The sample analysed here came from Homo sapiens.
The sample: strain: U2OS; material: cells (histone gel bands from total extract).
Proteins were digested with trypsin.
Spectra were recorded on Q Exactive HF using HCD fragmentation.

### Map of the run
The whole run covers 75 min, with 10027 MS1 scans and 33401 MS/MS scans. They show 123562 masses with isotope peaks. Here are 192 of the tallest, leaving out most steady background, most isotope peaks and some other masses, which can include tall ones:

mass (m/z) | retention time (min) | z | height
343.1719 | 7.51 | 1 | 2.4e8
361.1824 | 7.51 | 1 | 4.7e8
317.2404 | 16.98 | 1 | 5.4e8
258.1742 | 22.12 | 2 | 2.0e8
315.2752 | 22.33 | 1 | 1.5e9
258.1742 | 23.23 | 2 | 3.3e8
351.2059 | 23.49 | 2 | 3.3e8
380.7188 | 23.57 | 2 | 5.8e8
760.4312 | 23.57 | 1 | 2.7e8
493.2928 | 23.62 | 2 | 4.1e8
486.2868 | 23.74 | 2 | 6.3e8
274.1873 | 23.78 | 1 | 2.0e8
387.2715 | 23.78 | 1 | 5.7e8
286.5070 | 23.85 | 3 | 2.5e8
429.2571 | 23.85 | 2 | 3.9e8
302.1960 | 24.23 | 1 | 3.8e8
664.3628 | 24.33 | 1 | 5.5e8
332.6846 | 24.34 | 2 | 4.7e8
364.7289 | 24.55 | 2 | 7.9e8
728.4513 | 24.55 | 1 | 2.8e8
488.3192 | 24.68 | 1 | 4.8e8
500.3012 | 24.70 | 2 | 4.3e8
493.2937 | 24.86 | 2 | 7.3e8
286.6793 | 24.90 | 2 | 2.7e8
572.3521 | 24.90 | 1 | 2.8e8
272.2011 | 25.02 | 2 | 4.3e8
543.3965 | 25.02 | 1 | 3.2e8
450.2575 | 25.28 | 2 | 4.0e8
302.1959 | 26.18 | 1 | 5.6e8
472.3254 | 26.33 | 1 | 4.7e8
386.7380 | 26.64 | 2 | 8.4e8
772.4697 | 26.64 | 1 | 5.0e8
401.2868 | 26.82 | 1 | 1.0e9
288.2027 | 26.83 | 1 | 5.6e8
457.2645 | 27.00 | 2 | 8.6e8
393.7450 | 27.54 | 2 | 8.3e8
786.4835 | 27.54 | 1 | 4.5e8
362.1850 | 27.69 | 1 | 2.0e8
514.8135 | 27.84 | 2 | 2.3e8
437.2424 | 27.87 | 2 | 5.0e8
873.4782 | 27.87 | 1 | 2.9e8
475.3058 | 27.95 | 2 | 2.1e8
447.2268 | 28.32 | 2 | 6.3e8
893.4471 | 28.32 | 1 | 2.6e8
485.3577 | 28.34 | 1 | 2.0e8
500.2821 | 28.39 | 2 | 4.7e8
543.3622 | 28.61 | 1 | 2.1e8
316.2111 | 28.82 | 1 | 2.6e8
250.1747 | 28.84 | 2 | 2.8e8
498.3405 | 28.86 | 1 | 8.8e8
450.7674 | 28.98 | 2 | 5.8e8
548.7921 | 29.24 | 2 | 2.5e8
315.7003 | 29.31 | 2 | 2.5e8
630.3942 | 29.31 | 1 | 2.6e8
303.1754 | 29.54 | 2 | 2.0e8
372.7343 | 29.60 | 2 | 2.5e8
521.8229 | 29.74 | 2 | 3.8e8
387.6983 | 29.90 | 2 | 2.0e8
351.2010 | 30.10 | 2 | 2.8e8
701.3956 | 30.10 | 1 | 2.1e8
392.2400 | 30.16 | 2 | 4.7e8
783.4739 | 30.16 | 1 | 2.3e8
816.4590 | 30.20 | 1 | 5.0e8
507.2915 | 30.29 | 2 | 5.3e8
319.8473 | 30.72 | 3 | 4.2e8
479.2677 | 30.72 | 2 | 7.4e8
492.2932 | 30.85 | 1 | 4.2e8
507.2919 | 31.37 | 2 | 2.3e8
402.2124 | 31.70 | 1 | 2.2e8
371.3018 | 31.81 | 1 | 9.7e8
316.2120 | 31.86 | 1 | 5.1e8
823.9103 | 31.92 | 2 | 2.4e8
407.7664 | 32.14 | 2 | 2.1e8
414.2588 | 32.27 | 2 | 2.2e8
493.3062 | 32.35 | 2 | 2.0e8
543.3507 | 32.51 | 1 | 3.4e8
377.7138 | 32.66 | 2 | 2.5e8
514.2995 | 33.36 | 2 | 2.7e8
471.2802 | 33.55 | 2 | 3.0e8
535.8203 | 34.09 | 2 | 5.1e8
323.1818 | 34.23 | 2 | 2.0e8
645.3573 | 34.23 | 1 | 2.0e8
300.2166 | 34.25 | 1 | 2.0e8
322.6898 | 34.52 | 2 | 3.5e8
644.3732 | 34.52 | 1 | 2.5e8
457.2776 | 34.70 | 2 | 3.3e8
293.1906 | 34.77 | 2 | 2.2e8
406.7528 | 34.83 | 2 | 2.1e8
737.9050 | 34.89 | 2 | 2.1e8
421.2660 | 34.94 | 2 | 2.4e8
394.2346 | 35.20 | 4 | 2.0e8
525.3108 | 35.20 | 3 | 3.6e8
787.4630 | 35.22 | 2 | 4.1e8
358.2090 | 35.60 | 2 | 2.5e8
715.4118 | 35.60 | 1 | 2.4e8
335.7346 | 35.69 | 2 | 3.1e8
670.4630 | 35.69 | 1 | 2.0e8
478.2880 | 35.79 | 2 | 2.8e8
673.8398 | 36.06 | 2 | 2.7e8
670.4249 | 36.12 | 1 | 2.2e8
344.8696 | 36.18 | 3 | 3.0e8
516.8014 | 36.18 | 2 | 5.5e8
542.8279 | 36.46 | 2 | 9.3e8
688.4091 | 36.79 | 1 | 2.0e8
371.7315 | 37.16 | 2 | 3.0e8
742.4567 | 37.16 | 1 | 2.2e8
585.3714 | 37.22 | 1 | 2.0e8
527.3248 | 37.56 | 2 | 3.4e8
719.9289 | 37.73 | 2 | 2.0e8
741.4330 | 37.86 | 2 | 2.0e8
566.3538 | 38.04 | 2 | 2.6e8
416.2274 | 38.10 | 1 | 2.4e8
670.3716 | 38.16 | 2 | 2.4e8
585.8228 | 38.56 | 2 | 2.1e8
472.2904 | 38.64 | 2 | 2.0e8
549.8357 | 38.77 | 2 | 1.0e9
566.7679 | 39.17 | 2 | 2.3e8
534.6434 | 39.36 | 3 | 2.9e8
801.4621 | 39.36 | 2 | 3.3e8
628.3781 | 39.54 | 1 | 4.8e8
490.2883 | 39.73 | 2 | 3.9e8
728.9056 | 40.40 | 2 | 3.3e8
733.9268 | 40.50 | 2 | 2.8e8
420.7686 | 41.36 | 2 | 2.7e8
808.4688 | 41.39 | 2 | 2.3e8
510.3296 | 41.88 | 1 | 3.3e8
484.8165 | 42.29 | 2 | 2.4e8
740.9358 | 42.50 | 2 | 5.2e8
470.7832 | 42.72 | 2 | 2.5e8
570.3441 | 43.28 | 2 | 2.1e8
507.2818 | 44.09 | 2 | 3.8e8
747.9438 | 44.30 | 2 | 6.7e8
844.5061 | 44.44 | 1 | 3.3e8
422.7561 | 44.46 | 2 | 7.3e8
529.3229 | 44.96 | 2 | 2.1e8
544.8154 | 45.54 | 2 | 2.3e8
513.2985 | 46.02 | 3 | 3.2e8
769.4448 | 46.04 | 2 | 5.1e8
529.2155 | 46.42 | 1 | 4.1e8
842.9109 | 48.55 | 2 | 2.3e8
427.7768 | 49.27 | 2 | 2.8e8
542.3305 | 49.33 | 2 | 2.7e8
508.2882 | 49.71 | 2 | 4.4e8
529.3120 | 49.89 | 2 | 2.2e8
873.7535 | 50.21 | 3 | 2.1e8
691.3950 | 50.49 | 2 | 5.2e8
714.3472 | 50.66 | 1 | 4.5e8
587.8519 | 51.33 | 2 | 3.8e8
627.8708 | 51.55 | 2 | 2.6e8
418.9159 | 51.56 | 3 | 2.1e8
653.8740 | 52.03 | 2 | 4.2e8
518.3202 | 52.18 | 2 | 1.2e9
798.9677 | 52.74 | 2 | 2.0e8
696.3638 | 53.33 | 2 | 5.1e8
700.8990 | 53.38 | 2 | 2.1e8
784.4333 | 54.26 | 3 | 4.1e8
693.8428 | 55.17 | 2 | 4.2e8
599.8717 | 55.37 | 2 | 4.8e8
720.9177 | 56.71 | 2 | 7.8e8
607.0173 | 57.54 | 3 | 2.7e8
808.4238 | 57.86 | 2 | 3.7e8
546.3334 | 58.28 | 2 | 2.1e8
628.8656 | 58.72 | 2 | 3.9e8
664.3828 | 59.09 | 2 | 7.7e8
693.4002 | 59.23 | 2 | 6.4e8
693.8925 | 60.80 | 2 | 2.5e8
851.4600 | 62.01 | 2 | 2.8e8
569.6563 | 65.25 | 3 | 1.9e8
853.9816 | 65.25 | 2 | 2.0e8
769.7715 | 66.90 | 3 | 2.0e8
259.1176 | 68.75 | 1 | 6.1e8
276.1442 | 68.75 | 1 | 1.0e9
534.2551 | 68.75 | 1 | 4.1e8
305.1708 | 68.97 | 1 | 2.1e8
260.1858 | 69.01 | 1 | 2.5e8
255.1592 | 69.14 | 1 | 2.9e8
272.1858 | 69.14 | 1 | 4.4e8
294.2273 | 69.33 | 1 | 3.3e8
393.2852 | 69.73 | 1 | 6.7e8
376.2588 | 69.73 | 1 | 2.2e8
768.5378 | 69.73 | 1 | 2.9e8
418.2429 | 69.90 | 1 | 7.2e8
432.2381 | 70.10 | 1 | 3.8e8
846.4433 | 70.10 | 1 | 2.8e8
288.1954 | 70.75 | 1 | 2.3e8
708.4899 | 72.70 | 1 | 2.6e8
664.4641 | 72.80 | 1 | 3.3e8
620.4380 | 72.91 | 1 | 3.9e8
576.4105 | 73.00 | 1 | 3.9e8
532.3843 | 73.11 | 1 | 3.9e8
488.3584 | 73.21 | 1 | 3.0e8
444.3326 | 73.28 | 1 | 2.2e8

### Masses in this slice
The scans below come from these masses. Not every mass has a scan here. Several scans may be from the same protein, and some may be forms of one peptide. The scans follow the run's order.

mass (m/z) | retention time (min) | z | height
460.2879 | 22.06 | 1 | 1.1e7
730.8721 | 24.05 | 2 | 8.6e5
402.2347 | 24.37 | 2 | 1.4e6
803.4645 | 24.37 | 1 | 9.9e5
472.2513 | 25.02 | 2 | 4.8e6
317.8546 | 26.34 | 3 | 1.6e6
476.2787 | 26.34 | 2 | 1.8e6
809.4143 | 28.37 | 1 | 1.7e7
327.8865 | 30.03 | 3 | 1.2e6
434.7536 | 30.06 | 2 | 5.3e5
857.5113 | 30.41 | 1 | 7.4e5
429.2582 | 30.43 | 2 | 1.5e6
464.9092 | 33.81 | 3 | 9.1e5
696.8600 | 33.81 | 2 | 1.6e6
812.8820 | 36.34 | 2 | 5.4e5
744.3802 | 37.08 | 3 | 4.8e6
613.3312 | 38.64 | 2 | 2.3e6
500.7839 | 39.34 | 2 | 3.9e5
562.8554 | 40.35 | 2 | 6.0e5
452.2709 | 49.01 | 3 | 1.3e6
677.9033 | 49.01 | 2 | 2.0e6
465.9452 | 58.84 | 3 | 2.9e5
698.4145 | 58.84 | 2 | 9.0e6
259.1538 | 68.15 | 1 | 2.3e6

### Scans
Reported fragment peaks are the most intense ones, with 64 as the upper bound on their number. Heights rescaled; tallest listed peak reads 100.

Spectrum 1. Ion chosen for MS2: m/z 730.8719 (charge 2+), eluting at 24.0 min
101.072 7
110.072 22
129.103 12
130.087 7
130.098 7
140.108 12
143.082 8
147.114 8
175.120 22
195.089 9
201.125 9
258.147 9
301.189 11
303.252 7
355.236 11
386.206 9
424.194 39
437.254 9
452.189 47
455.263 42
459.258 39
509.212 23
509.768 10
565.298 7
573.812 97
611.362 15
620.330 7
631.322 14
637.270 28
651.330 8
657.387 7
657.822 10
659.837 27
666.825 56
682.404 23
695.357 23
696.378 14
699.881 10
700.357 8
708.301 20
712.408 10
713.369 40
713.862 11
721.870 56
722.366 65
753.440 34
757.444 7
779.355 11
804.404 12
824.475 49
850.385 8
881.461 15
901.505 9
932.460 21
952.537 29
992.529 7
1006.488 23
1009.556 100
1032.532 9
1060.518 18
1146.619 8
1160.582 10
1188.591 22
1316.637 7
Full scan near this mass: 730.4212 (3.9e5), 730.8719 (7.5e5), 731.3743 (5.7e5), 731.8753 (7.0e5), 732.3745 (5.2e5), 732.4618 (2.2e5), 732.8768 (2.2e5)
Match: AAGDHGQAAARPGPGK (99%)
Matched peaks:
y1 +K 147.114
y3 +PG 301.189
y5 +PG 455.263
y6 +R 611.362
y7 +A 682.404
y8 +A 753.440
y9 +A 824.475
y10 +Q 952.537
y11 +G 1009.556
y12 +H 1146.619
y12^2 573.812
y13^2 +D 631.322
y14^2 +G 659.837
y15^2 +A 695.357
b2 +AA 143.082
b5 +GDH 452.189
b6 +G 509.212
b7 +Q 637.270
b8 +A 708.301
b9 +A 779.355
b10 +A 850.385
b11 +R 1006.488
b15^2 657.822
y1-18 129.103
y1-17 130.087
y11-17 992.529
y12-17^2 565.298
y14-17^2 651.330
a5 424.194
p-18^2 721.870
p-17^2 722.366
HG internal 195.089
imm(Q) 101.072
imm(H) 110.072

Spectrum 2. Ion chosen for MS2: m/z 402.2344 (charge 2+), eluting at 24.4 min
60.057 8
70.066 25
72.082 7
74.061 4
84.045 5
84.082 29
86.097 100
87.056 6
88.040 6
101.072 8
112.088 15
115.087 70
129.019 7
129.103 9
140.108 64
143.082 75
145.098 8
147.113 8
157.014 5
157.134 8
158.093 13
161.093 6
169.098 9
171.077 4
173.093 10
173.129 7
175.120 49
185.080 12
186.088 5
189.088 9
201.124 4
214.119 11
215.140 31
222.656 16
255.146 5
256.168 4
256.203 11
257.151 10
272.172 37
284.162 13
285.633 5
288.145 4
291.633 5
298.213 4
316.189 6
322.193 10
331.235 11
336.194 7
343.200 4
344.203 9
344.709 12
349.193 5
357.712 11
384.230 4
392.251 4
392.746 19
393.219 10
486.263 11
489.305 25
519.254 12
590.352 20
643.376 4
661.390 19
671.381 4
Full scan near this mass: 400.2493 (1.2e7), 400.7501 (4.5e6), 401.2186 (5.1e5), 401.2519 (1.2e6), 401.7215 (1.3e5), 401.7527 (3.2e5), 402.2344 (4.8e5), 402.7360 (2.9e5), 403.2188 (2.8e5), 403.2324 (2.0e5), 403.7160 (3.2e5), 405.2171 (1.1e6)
Match: AAATSAK(prop)K (90%)
Matched peaks:
y1 +K 147.113
y2 +K(prop) 331.235
y4 +SA 489.305
y5 +T 590.352
y6 +A 661.390
b2 +AA 143.082
b3 +A 214.119
y1-18 129.103
y6-18 643.376
y6-18^2 322.193
y7-18^2 357.712
a2 115.087
SAK(prop) internal 343.200
imm(T) 74.061
imm(K-17) 84.082

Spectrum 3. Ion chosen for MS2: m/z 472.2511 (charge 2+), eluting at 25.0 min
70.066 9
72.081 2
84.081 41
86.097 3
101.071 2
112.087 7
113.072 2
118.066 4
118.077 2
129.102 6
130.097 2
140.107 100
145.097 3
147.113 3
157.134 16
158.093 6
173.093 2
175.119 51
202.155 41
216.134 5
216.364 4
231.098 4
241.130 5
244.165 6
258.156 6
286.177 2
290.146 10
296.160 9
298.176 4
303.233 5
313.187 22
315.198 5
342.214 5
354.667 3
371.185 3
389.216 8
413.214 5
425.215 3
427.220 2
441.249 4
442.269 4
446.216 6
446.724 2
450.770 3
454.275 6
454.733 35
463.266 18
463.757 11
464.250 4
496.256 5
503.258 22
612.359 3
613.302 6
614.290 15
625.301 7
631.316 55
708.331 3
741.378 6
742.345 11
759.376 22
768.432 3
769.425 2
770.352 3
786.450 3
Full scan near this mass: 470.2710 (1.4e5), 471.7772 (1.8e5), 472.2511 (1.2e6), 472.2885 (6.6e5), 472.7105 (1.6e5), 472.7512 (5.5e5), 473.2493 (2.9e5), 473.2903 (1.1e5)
Match: K(prop)QQNVDR (90%)
Matched peaks:
y1 +R 175.119
y2 +D 290.146
y3 +V 389.216
y4 +N 503.258
y5 +Q 631.316
y6 +Q 759.376
b2 +K(prop)Q 313.187
b3 +Q 441.249
y1-17 158.093
y5-18 613.302
y5-17 614.290
y6-17 742.345
y6-18^2 371.185
b2-17 296.160
a1 157.134
imm(V) 72.081
imm(Q) 101.071
imm(R-17) 112.087

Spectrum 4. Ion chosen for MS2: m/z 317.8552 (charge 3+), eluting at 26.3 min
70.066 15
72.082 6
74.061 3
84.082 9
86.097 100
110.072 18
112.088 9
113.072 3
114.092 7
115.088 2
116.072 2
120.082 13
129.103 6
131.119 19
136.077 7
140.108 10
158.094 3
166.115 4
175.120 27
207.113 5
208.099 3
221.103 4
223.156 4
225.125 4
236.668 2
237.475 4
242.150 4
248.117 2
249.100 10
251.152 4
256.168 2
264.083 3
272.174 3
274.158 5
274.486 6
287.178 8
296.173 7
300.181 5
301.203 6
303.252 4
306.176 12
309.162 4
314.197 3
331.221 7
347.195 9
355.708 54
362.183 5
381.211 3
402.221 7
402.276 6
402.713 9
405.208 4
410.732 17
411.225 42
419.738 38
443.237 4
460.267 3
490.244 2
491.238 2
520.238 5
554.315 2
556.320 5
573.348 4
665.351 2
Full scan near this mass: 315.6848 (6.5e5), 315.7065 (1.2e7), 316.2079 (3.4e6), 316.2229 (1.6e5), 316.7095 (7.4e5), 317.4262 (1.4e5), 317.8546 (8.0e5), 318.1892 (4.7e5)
Match: LQHLERR (99%)
Matched peaks:
y1 +R 175.120
y2 +R 331.221
y2^2 166.115
y3 +E 460.267
y4 +L 573.348
y4^2 287.178
y5^2 +H 355.708
y5^3 237.475
y6^2 +Q 419.738
b2 +LQ 242.150
y1-17 158.094
y2-17 314.197
y3-17 443.237
y4-17 556.320
y5-17^2 347.195
y6-18^2 410.732
y6-17^2 411.225
b2-17 225.125
b3-17 362.183
HL-28 internal 223.156
HL internal 251.152
imm(L/I) 86.097
imm(H) 110.072
imm(R-17) 112.088

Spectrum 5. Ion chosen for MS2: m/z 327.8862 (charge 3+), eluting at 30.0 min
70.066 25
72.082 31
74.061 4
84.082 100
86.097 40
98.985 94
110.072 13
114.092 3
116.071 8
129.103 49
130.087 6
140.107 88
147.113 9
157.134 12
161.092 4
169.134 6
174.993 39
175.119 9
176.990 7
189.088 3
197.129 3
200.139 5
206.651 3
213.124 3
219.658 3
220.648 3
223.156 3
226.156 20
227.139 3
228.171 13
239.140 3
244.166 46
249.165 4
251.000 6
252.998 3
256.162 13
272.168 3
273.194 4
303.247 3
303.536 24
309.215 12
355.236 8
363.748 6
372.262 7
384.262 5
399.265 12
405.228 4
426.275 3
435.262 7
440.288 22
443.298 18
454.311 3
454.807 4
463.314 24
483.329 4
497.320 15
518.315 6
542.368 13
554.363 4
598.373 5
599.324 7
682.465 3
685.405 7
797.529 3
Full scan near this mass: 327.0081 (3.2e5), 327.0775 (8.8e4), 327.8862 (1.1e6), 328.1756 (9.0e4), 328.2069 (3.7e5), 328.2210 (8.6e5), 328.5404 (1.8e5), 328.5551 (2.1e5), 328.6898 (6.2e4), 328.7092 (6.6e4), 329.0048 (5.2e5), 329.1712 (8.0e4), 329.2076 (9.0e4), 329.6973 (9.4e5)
Match: unknown

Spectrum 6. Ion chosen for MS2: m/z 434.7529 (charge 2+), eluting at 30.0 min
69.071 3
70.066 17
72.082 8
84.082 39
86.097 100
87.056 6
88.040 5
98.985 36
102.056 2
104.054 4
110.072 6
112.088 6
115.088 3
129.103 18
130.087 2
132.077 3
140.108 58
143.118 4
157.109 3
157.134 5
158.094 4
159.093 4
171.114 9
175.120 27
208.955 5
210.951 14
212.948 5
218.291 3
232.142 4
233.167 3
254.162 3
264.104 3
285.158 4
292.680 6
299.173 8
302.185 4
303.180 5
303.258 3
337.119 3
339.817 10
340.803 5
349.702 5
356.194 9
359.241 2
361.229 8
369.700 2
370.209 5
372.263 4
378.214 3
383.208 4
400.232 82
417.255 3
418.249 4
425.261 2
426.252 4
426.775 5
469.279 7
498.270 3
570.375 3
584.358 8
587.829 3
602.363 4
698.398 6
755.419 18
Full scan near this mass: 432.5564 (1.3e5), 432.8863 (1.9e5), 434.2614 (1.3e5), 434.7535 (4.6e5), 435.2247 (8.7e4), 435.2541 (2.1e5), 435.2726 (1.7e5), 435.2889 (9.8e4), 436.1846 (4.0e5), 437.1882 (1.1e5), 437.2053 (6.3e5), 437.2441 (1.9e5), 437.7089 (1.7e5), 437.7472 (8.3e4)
Match: IGNK(prop)PAGR (90%)
Matched peaks:
y1 +R 175.120
y2 +G 232.142
y3 +A 303.180
y4 +P 400.232
y5 +K(prop) 584.358
y5^2 292.680
y6 +N 698.398
y6^2 349.702
y7 +G 755.419
y7^2 378.214
b2 +IG 171.114
b3 +N 285.158
b4 +K(prop) 469.279
y1-18 157.109
y1-17 158.094
y4-17 383.208
y7-17^2 369.700
a2 143.118
NK(prop) internal 299.173
GNK(prop) internal 356.194
imm(P) 70.066
imm(L/I) 86.097
imm(N) 87.056
imm(R-17) 112.088

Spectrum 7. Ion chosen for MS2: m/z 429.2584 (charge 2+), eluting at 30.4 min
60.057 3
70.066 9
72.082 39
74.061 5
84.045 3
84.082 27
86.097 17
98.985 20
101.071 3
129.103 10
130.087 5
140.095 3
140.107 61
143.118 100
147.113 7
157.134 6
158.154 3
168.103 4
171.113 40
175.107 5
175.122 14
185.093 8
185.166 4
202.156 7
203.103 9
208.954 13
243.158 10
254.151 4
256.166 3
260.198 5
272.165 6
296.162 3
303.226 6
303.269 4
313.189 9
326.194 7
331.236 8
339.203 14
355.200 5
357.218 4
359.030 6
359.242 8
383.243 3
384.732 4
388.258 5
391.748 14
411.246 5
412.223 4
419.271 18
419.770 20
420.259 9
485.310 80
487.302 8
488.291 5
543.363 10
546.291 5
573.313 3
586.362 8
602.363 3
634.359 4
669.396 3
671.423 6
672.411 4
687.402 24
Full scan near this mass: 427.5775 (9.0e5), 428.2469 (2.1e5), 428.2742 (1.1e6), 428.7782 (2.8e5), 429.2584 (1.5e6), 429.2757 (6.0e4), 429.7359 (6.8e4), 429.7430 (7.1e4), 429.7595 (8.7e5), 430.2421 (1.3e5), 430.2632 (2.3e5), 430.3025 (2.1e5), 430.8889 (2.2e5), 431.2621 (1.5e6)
Match: AVTTPGK(prop)K (90%)
Matched peaks:
y1 +K 147.113
y2 +K(prop) 331.236
y3 +G 388.258
y4 +P 485.310
y4^2 243.158
y5 +T 586.362
y6 +T 687.402
b2 +AV 171.113
b3 +T 272.165
y1-18 129.103
y1-17 130.087
y6-18 669.396
y7-18^2 384.732
b3-18 254.151
b4-18 355.200
a2 143.118
p-18^2 420.259
TT-28 internal 175.107
TT-18 internal 185.093
TT internal 203.103
PGK(prop) internal 339.203
imm(P) 70.066
imm(V) 72.082
imm(T) 74.061
imm(K-17) 84.082

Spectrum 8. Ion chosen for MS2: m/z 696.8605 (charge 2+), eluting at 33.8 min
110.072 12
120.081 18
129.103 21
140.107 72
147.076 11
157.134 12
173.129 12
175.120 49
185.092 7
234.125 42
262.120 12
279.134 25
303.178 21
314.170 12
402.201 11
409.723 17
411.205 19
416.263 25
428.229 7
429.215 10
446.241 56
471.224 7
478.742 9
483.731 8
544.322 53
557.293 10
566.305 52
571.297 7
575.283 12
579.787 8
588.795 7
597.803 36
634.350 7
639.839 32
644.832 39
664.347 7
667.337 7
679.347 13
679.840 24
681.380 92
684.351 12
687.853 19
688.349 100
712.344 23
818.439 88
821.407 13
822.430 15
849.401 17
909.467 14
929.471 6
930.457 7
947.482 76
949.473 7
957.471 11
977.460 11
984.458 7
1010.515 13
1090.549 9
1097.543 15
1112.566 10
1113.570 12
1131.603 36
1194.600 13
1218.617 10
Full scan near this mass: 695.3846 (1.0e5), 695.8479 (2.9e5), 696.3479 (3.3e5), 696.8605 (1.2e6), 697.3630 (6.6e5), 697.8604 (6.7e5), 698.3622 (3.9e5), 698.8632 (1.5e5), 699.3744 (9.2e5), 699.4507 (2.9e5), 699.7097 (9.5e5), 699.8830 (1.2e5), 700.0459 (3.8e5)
Match: NFK(prop)EHHQLQR (90%)
Matched peaks:
y1 +R 175.120
y2 +Q 303.178
y3 +L 416.263
y4 +Q 544.322
y5 +H 681.380
y6 +H 818.439
y6^2 409.723
y7 +E 947.482
y8 +K(prop) 1131.603
y8^2 566.305
y9^2 +F 639.839
b2 +NF 262.120
b3 +K(prop) 446.241
b4 +E 575.283
b5 +H 712.344
b6 +H 849.401
b7 +Q 977.460
b8 +L 1090.549
y5-17 664.347
y7-18 929.471
y7-17 930.457
b3-18 428.229
b3-17 429.215
a2 234.125
a5 684.351
a6 821.407
p-18^2 687.853
p-17^2 688.349
K(prop)E internal 314.170
imm(H) 110.072
imm(F) 120.081

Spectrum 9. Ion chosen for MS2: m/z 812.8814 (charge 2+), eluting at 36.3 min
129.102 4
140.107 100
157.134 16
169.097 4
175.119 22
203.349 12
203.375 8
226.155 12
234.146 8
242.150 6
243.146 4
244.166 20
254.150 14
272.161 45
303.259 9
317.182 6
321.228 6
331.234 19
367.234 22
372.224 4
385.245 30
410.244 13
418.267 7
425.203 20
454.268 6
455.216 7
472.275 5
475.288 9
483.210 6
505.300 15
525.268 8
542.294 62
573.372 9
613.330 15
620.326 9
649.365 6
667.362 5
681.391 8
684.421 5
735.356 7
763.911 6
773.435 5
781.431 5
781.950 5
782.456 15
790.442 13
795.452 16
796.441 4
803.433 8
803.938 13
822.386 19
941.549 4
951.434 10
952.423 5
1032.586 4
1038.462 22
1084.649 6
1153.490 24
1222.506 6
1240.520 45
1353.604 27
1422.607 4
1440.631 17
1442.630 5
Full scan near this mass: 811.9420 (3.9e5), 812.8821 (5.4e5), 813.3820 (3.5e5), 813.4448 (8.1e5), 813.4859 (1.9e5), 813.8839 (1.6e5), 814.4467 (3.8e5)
Match: K(prop)SLSDSESDDSK(prop)SK (90%)
Matched peaks:
y2 +SK 234.146
y3 +K(prop) 418.267
y4 +S 505.300
y5 +D 620.326
y6 +D 735.356
y7 +S 822.386
y8 +E 951.434
y9 +S 1038.462
y10 +D 1153.490
y11 +S 1240.520
y12 +L 1353.604
y13 +S 1440.631
b2 +K(prop)S 272.161
b3 +L 385.245
b4 +S 472.275
y1-18 129.102
y11-18 1222.506
b2-18 254.150
b3-18 367.234
b4-18 454.268
a1 157.134
a2 244.166

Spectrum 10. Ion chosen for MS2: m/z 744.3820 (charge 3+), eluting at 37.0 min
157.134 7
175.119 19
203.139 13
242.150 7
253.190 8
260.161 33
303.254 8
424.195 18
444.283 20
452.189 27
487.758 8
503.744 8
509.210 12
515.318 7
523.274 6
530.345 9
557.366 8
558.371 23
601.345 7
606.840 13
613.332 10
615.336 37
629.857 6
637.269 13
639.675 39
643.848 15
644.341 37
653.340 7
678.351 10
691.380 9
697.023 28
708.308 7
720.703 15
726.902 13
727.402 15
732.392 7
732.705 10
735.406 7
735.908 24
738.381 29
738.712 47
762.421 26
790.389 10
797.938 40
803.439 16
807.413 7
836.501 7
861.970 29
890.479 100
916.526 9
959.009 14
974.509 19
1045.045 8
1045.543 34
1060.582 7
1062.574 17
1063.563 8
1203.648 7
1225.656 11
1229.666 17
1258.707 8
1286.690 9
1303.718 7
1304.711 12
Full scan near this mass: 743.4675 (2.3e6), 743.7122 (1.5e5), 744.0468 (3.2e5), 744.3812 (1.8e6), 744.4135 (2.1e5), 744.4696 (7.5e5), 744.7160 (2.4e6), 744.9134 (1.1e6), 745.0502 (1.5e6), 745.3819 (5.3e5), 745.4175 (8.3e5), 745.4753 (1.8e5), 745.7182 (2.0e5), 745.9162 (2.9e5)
Match: AAGDHGQAAARPGPGK(prop)AASLSER (25%)
Matched peaks:
y1 +R 175.119
y12 1225.656
y12^2 613.332
y13^2 +R 691.380
y14^2 +A 726.902
y15^2 +A 762.421
y16^2 +A 797.938
y17^2 +Q 861.970
y18^2 +G 890.479
y19^2 +H 959.009
y21^3 +GD 697.023
y22^3 +A 720.703
b5 452.189
b6 +G 509.210
b7 +Q 637.269
b8 +A 708.308
b11^2 +AAR 503.744
y6-18 644.341
a5 424.195
p-18^3 738.381
p-17^3 738.712
GK(prop) internal 242.150
y14^2 iso1 727.402

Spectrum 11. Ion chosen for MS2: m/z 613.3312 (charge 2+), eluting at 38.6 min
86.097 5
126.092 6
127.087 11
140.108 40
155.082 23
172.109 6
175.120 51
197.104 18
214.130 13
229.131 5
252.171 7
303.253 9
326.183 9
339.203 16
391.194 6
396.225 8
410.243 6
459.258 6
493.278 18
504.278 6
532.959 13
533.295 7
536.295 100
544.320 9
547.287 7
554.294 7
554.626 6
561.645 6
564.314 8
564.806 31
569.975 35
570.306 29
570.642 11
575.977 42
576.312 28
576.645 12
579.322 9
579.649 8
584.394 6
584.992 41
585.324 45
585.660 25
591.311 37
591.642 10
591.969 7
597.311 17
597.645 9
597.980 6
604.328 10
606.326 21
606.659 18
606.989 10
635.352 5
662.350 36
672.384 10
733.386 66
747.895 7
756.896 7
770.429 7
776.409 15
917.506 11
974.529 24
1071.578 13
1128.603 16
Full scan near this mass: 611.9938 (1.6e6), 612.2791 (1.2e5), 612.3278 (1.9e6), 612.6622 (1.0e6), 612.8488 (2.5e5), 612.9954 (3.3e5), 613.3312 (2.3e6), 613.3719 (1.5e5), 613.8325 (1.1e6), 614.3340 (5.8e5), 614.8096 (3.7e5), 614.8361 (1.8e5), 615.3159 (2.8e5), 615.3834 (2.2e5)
Match: PGPGK(prop)AASLSER (90%)
Matched peaks:
y1 +R 175.120
y3 +SE 391.194
y4 +L 504.278
y5 +S 591.311
y6 +A 662.350
y7 +A 733.386
y8 +K(prop) 917.506
y8^2 459.258
y9 +G 974.529
y10 +P 1071.578
y10^2 536.295
y11 +G 1128.603
y11^2 564.806
b2 +PG 155.082
b5 +PGK(prop) 493.278
b6 +A 564.314
b7 +A 635.352
b6-17 547.287
a2 127.087
p-18^2 604.328
PGK(prop) internal 339.203
GPGK(prop) internal 396.225
PGK(prop)A internal 410.243
imm(L/I) 86.097

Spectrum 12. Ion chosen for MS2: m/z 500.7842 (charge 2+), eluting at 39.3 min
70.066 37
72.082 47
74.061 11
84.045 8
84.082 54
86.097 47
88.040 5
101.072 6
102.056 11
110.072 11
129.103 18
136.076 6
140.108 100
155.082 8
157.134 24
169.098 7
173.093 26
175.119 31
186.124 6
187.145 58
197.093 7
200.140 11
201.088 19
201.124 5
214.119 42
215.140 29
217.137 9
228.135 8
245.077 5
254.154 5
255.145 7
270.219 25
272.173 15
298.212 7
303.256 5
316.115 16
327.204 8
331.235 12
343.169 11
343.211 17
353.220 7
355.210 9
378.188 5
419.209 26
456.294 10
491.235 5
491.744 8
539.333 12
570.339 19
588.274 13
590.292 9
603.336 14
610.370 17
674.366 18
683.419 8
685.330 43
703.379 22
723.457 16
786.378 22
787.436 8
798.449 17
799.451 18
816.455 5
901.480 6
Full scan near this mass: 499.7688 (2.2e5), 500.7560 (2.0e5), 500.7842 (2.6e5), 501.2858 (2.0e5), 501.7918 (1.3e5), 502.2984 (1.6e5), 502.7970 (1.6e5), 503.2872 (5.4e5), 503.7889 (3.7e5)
Match: VNLAK(prop)PM(ox)R (85%)
Matched peaks:
y1 +R 175.119
y3 +PM(ox) 419.209
y4 +K(prop) 603.336
y5 +A 674.366
b2 +VN 214.119
b3 +L 327.204
y3-64 355.210
y4-64 539.333
y5-64 610.370
y6-64 723.457
b2-17 197.093
a2 186.124
AK(prop)P internal 353.220
imm(P) 70.066
imm(V) 72.082
imm(L/I) 86.097

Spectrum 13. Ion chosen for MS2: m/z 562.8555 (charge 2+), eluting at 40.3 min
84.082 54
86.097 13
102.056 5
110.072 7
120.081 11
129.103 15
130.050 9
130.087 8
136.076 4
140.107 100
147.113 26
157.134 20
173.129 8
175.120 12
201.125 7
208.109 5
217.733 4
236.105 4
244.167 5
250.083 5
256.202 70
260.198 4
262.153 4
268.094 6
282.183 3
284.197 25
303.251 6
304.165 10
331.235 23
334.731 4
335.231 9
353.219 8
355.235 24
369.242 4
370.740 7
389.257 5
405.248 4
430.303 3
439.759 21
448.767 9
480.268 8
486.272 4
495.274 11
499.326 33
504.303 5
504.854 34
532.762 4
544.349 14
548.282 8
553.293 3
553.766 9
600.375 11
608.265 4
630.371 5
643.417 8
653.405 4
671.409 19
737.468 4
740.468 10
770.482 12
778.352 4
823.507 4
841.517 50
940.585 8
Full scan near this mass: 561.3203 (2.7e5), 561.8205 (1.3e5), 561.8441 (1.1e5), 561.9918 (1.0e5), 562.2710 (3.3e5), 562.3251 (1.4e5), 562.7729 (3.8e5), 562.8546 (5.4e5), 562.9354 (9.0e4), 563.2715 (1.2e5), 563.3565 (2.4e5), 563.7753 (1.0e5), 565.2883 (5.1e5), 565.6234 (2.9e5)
Match: K(prop)VAVATPAK(prop)K (90%)
Matched peaks:
y1 +K 147.113
y2 +K(prop) 331.235
y4 +PA 499.326
y5 +T 600.375
y6 +A 671.409
y7 +V 770.482
y8 +A 841.517
y9 +V 940.585
b2 +K(prop)V 284.197
b3 +A 355.235
y1-18 129.103
y1-17 130.087
y6-18 653.405
y8-18 823.507
b7-18^2 353.219
a1 157.134
a2 256.202
imm(K-17) 84.082

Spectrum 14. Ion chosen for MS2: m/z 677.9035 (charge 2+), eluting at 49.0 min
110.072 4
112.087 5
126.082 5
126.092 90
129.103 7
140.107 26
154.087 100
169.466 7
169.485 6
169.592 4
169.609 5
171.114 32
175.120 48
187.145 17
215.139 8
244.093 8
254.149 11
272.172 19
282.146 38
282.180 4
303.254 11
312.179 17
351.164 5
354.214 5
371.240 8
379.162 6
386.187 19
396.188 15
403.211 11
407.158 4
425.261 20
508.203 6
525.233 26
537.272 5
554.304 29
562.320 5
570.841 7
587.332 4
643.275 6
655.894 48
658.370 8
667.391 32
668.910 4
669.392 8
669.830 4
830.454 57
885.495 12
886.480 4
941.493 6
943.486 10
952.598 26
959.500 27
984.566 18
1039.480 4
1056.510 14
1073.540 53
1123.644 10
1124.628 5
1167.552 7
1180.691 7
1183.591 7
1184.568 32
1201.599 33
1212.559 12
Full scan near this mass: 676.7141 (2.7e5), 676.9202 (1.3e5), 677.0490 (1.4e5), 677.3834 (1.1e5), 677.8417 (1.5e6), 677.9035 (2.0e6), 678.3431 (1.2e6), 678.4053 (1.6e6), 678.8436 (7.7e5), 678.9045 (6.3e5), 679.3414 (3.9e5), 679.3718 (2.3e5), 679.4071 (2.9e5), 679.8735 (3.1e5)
Match: TIRVNLAK(prop)PMR (90%)
Matched peaks:
y1 +R 175.120
y3 +PM 403.211
y4 +K(prop) 587.332
y5 +A 658.370
y7 +NL 885.495
y8 +V 984.566
y9^2 +R 570.841
b2 +TI 215.139
b3 +R 371.240
b8 952.598
b10 +PM 1180.691
y3-17 386.187
y9-17 1123.644
y9-17^2 562.320
b3-17 354.214
a2 187.145
p-17^2 669.392
imm(R-17) 112.087

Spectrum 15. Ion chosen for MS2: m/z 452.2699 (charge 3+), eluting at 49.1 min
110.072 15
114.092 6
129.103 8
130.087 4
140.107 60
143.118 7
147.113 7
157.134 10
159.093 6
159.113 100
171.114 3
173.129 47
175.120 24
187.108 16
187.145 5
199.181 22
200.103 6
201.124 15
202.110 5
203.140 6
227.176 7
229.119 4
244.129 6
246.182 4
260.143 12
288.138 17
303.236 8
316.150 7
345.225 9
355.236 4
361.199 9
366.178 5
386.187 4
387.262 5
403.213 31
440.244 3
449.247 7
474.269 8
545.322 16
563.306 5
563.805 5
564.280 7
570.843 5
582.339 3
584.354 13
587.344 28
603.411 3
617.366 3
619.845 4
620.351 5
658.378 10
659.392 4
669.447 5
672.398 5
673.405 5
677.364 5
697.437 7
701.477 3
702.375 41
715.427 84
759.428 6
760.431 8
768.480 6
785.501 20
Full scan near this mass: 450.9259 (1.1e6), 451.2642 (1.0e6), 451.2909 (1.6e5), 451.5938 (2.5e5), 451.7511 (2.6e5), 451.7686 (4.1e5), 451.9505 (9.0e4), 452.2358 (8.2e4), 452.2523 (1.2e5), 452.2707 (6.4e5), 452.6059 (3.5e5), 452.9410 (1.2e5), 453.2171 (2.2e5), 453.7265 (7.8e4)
The same neutral mass as scan 14, in a different charge state and at about the same time. Shared peaks include that scan's y1, y3, y4, y5 and y9^2.
Match: TIRVNLAK(prop)PMR (90%)
Matched peaks:
y1 +R 175.120
y3 +PM 403.213
y3^2 202.110
y4 +K(prop) 587.344
y5 +A 658.378
y9^2 570.843
b5 584.354
b6 +L 697.437
b7 +A 768.480
y3-17 386.187
b10-17^2 582.339
a2 187.145
a6 669.447

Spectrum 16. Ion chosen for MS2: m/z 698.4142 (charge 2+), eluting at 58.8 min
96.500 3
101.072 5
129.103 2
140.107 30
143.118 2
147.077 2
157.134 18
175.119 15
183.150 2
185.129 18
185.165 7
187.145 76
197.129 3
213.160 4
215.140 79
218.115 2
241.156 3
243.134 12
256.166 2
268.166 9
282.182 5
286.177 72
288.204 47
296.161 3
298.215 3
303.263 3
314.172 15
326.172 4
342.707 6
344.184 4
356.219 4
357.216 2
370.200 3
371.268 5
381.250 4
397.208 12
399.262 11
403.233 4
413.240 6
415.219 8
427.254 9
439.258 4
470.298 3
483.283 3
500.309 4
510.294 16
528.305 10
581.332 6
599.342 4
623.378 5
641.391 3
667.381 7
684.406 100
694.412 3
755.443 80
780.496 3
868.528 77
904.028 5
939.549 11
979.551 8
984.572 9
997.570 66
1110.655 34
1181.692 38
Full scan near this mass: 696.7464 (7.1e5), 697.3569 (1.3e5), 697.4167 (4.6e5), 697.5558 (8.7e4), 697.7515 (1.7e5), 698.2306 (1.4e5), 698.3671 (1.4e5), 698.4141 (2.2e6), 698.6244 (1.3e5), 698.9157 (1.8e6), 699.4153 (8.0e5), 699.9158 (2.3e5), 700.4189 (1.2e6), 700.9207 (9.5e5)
Match: TLALELAPK(prop)DIR (90%)
Matched peaks:
y1 +R 175.119
y2 +I 288.204
y3 +D 403.233
y5 +PK(prop) 684.406
y6 +A 755.443
y7 +L 868.528
y8 +E 997.570
y9 +L 1110.655
y10 +A 1181.692
b2 +TL 215.140
b3 +A 286.177
b4 +L 399.262
b5 +E 528.305
b6 +L 641.391
y5-17 667.381
y8-18 979.551
b2-18 197.129
b3-18 268.166
b4-18 381.250
b5-18 510.294
b6-18 623.378
b7-18 694.412
a2 187.145
a4 371.268
a5 500.309
LA-28 internal 157.134
LA internal 185.129
LE internal 243.134
PK(prop) internal 282.182
ALE-18 internal 296.161
LAL internal 298.215
ALE internal 314.172
LEL internal 356.219
PK(prop)D internal 397.208
K(prop)DI internal 413.240
LALE internal 427.254

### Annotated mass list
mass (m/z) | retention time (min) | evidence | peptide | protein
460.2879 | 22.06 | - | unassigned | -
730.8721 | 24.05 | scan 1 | AAGDHGQAAARPGPGK | TSPYL5
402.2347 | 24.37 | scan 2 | AAATSAK(prop)K | NCL
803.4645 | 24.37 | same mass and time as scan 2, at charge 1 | AAATSAK(prop)K | NCL
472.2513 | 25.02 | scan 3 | K(prop)QQNVDR | DHRS2
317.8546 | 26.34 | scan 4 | LQHLERR | TSPYL5
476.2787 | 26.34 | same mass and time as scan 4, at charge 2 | LQHLERR | TSPYL5
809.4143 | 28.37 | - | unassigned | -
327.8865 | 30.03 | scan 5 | unassigned | -
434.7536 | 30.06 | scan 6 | IGNK(prop)PAGR | PPIE
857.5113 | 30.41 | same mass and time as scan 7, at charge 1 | AVTTPGK(prop)K | NCL
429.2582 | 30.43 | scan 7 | AVTTPGK(prop)K | NCL
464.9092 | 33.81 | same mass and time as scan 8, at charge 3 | NFK(prop)EHHQLQR | DHRS2
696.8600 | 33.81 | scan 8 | NFK(prop)EHHQLQR | DHRS2
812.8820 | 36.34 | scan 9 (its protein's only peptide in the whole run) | K(prop)SLSDSESDDSK(prop)SK | CBX3 (rests on one peptide)
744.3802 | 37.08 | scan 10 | AAGDHGQAAARPGPGK(prop)AASLSER (only a guess) | TSPYL5, if the peptide is right
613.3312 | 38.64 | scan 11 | PGPGK(prop)AASLSER | TSPYL5
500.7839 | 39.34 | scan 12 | VNLAK(prop)PM(ox)R | PPIE
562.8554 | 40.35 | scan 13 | K(prop)VAVATPAK(prop)K | NCL
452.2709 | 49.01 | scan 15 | TIRVNLAK(prop)PMR | PPIE
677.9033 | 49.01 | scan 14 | TIRVNLAK(prop)PMR | PPIE
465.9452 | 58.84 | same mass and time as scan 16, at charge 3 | TLALELAPK(prop)DIR | DHRS2
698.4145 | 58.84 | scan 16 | TLALELAPK(prop)DIR | DHRS2
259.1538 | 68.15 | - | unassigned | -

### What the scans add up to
- Scans 1, 4 and 11: 3 peptides of Testis-specific Y-encoded-like protein 5 (TSPYL5, Q86VY4). These scans cover residues 93-115 and 235-241 of its 417 residues. Scan 10 may belong here too.
- Scans 2, 7 and 13: 3 peptides of Nucleolin (NCL, P19338). These scans cover residues 56-63, 71-80 and 103-110 of its 710 residues.
- Scans 3, 8 and 16: 3 peptides of Dehydrogenase/reductase SDR family member 2, mitochondrial (DHRS2, Q13268). These scans cover residues 69-75, 198-209 and 235-244 of its 280 residues.
- Scans 6, 12, 14 and 15: 3 peptides of Peptidyl-prolyl cis-trans isomerase E (PPIE, Q9UNP9). These scans cover residues 76-86 and 148-155 of its 301 residues.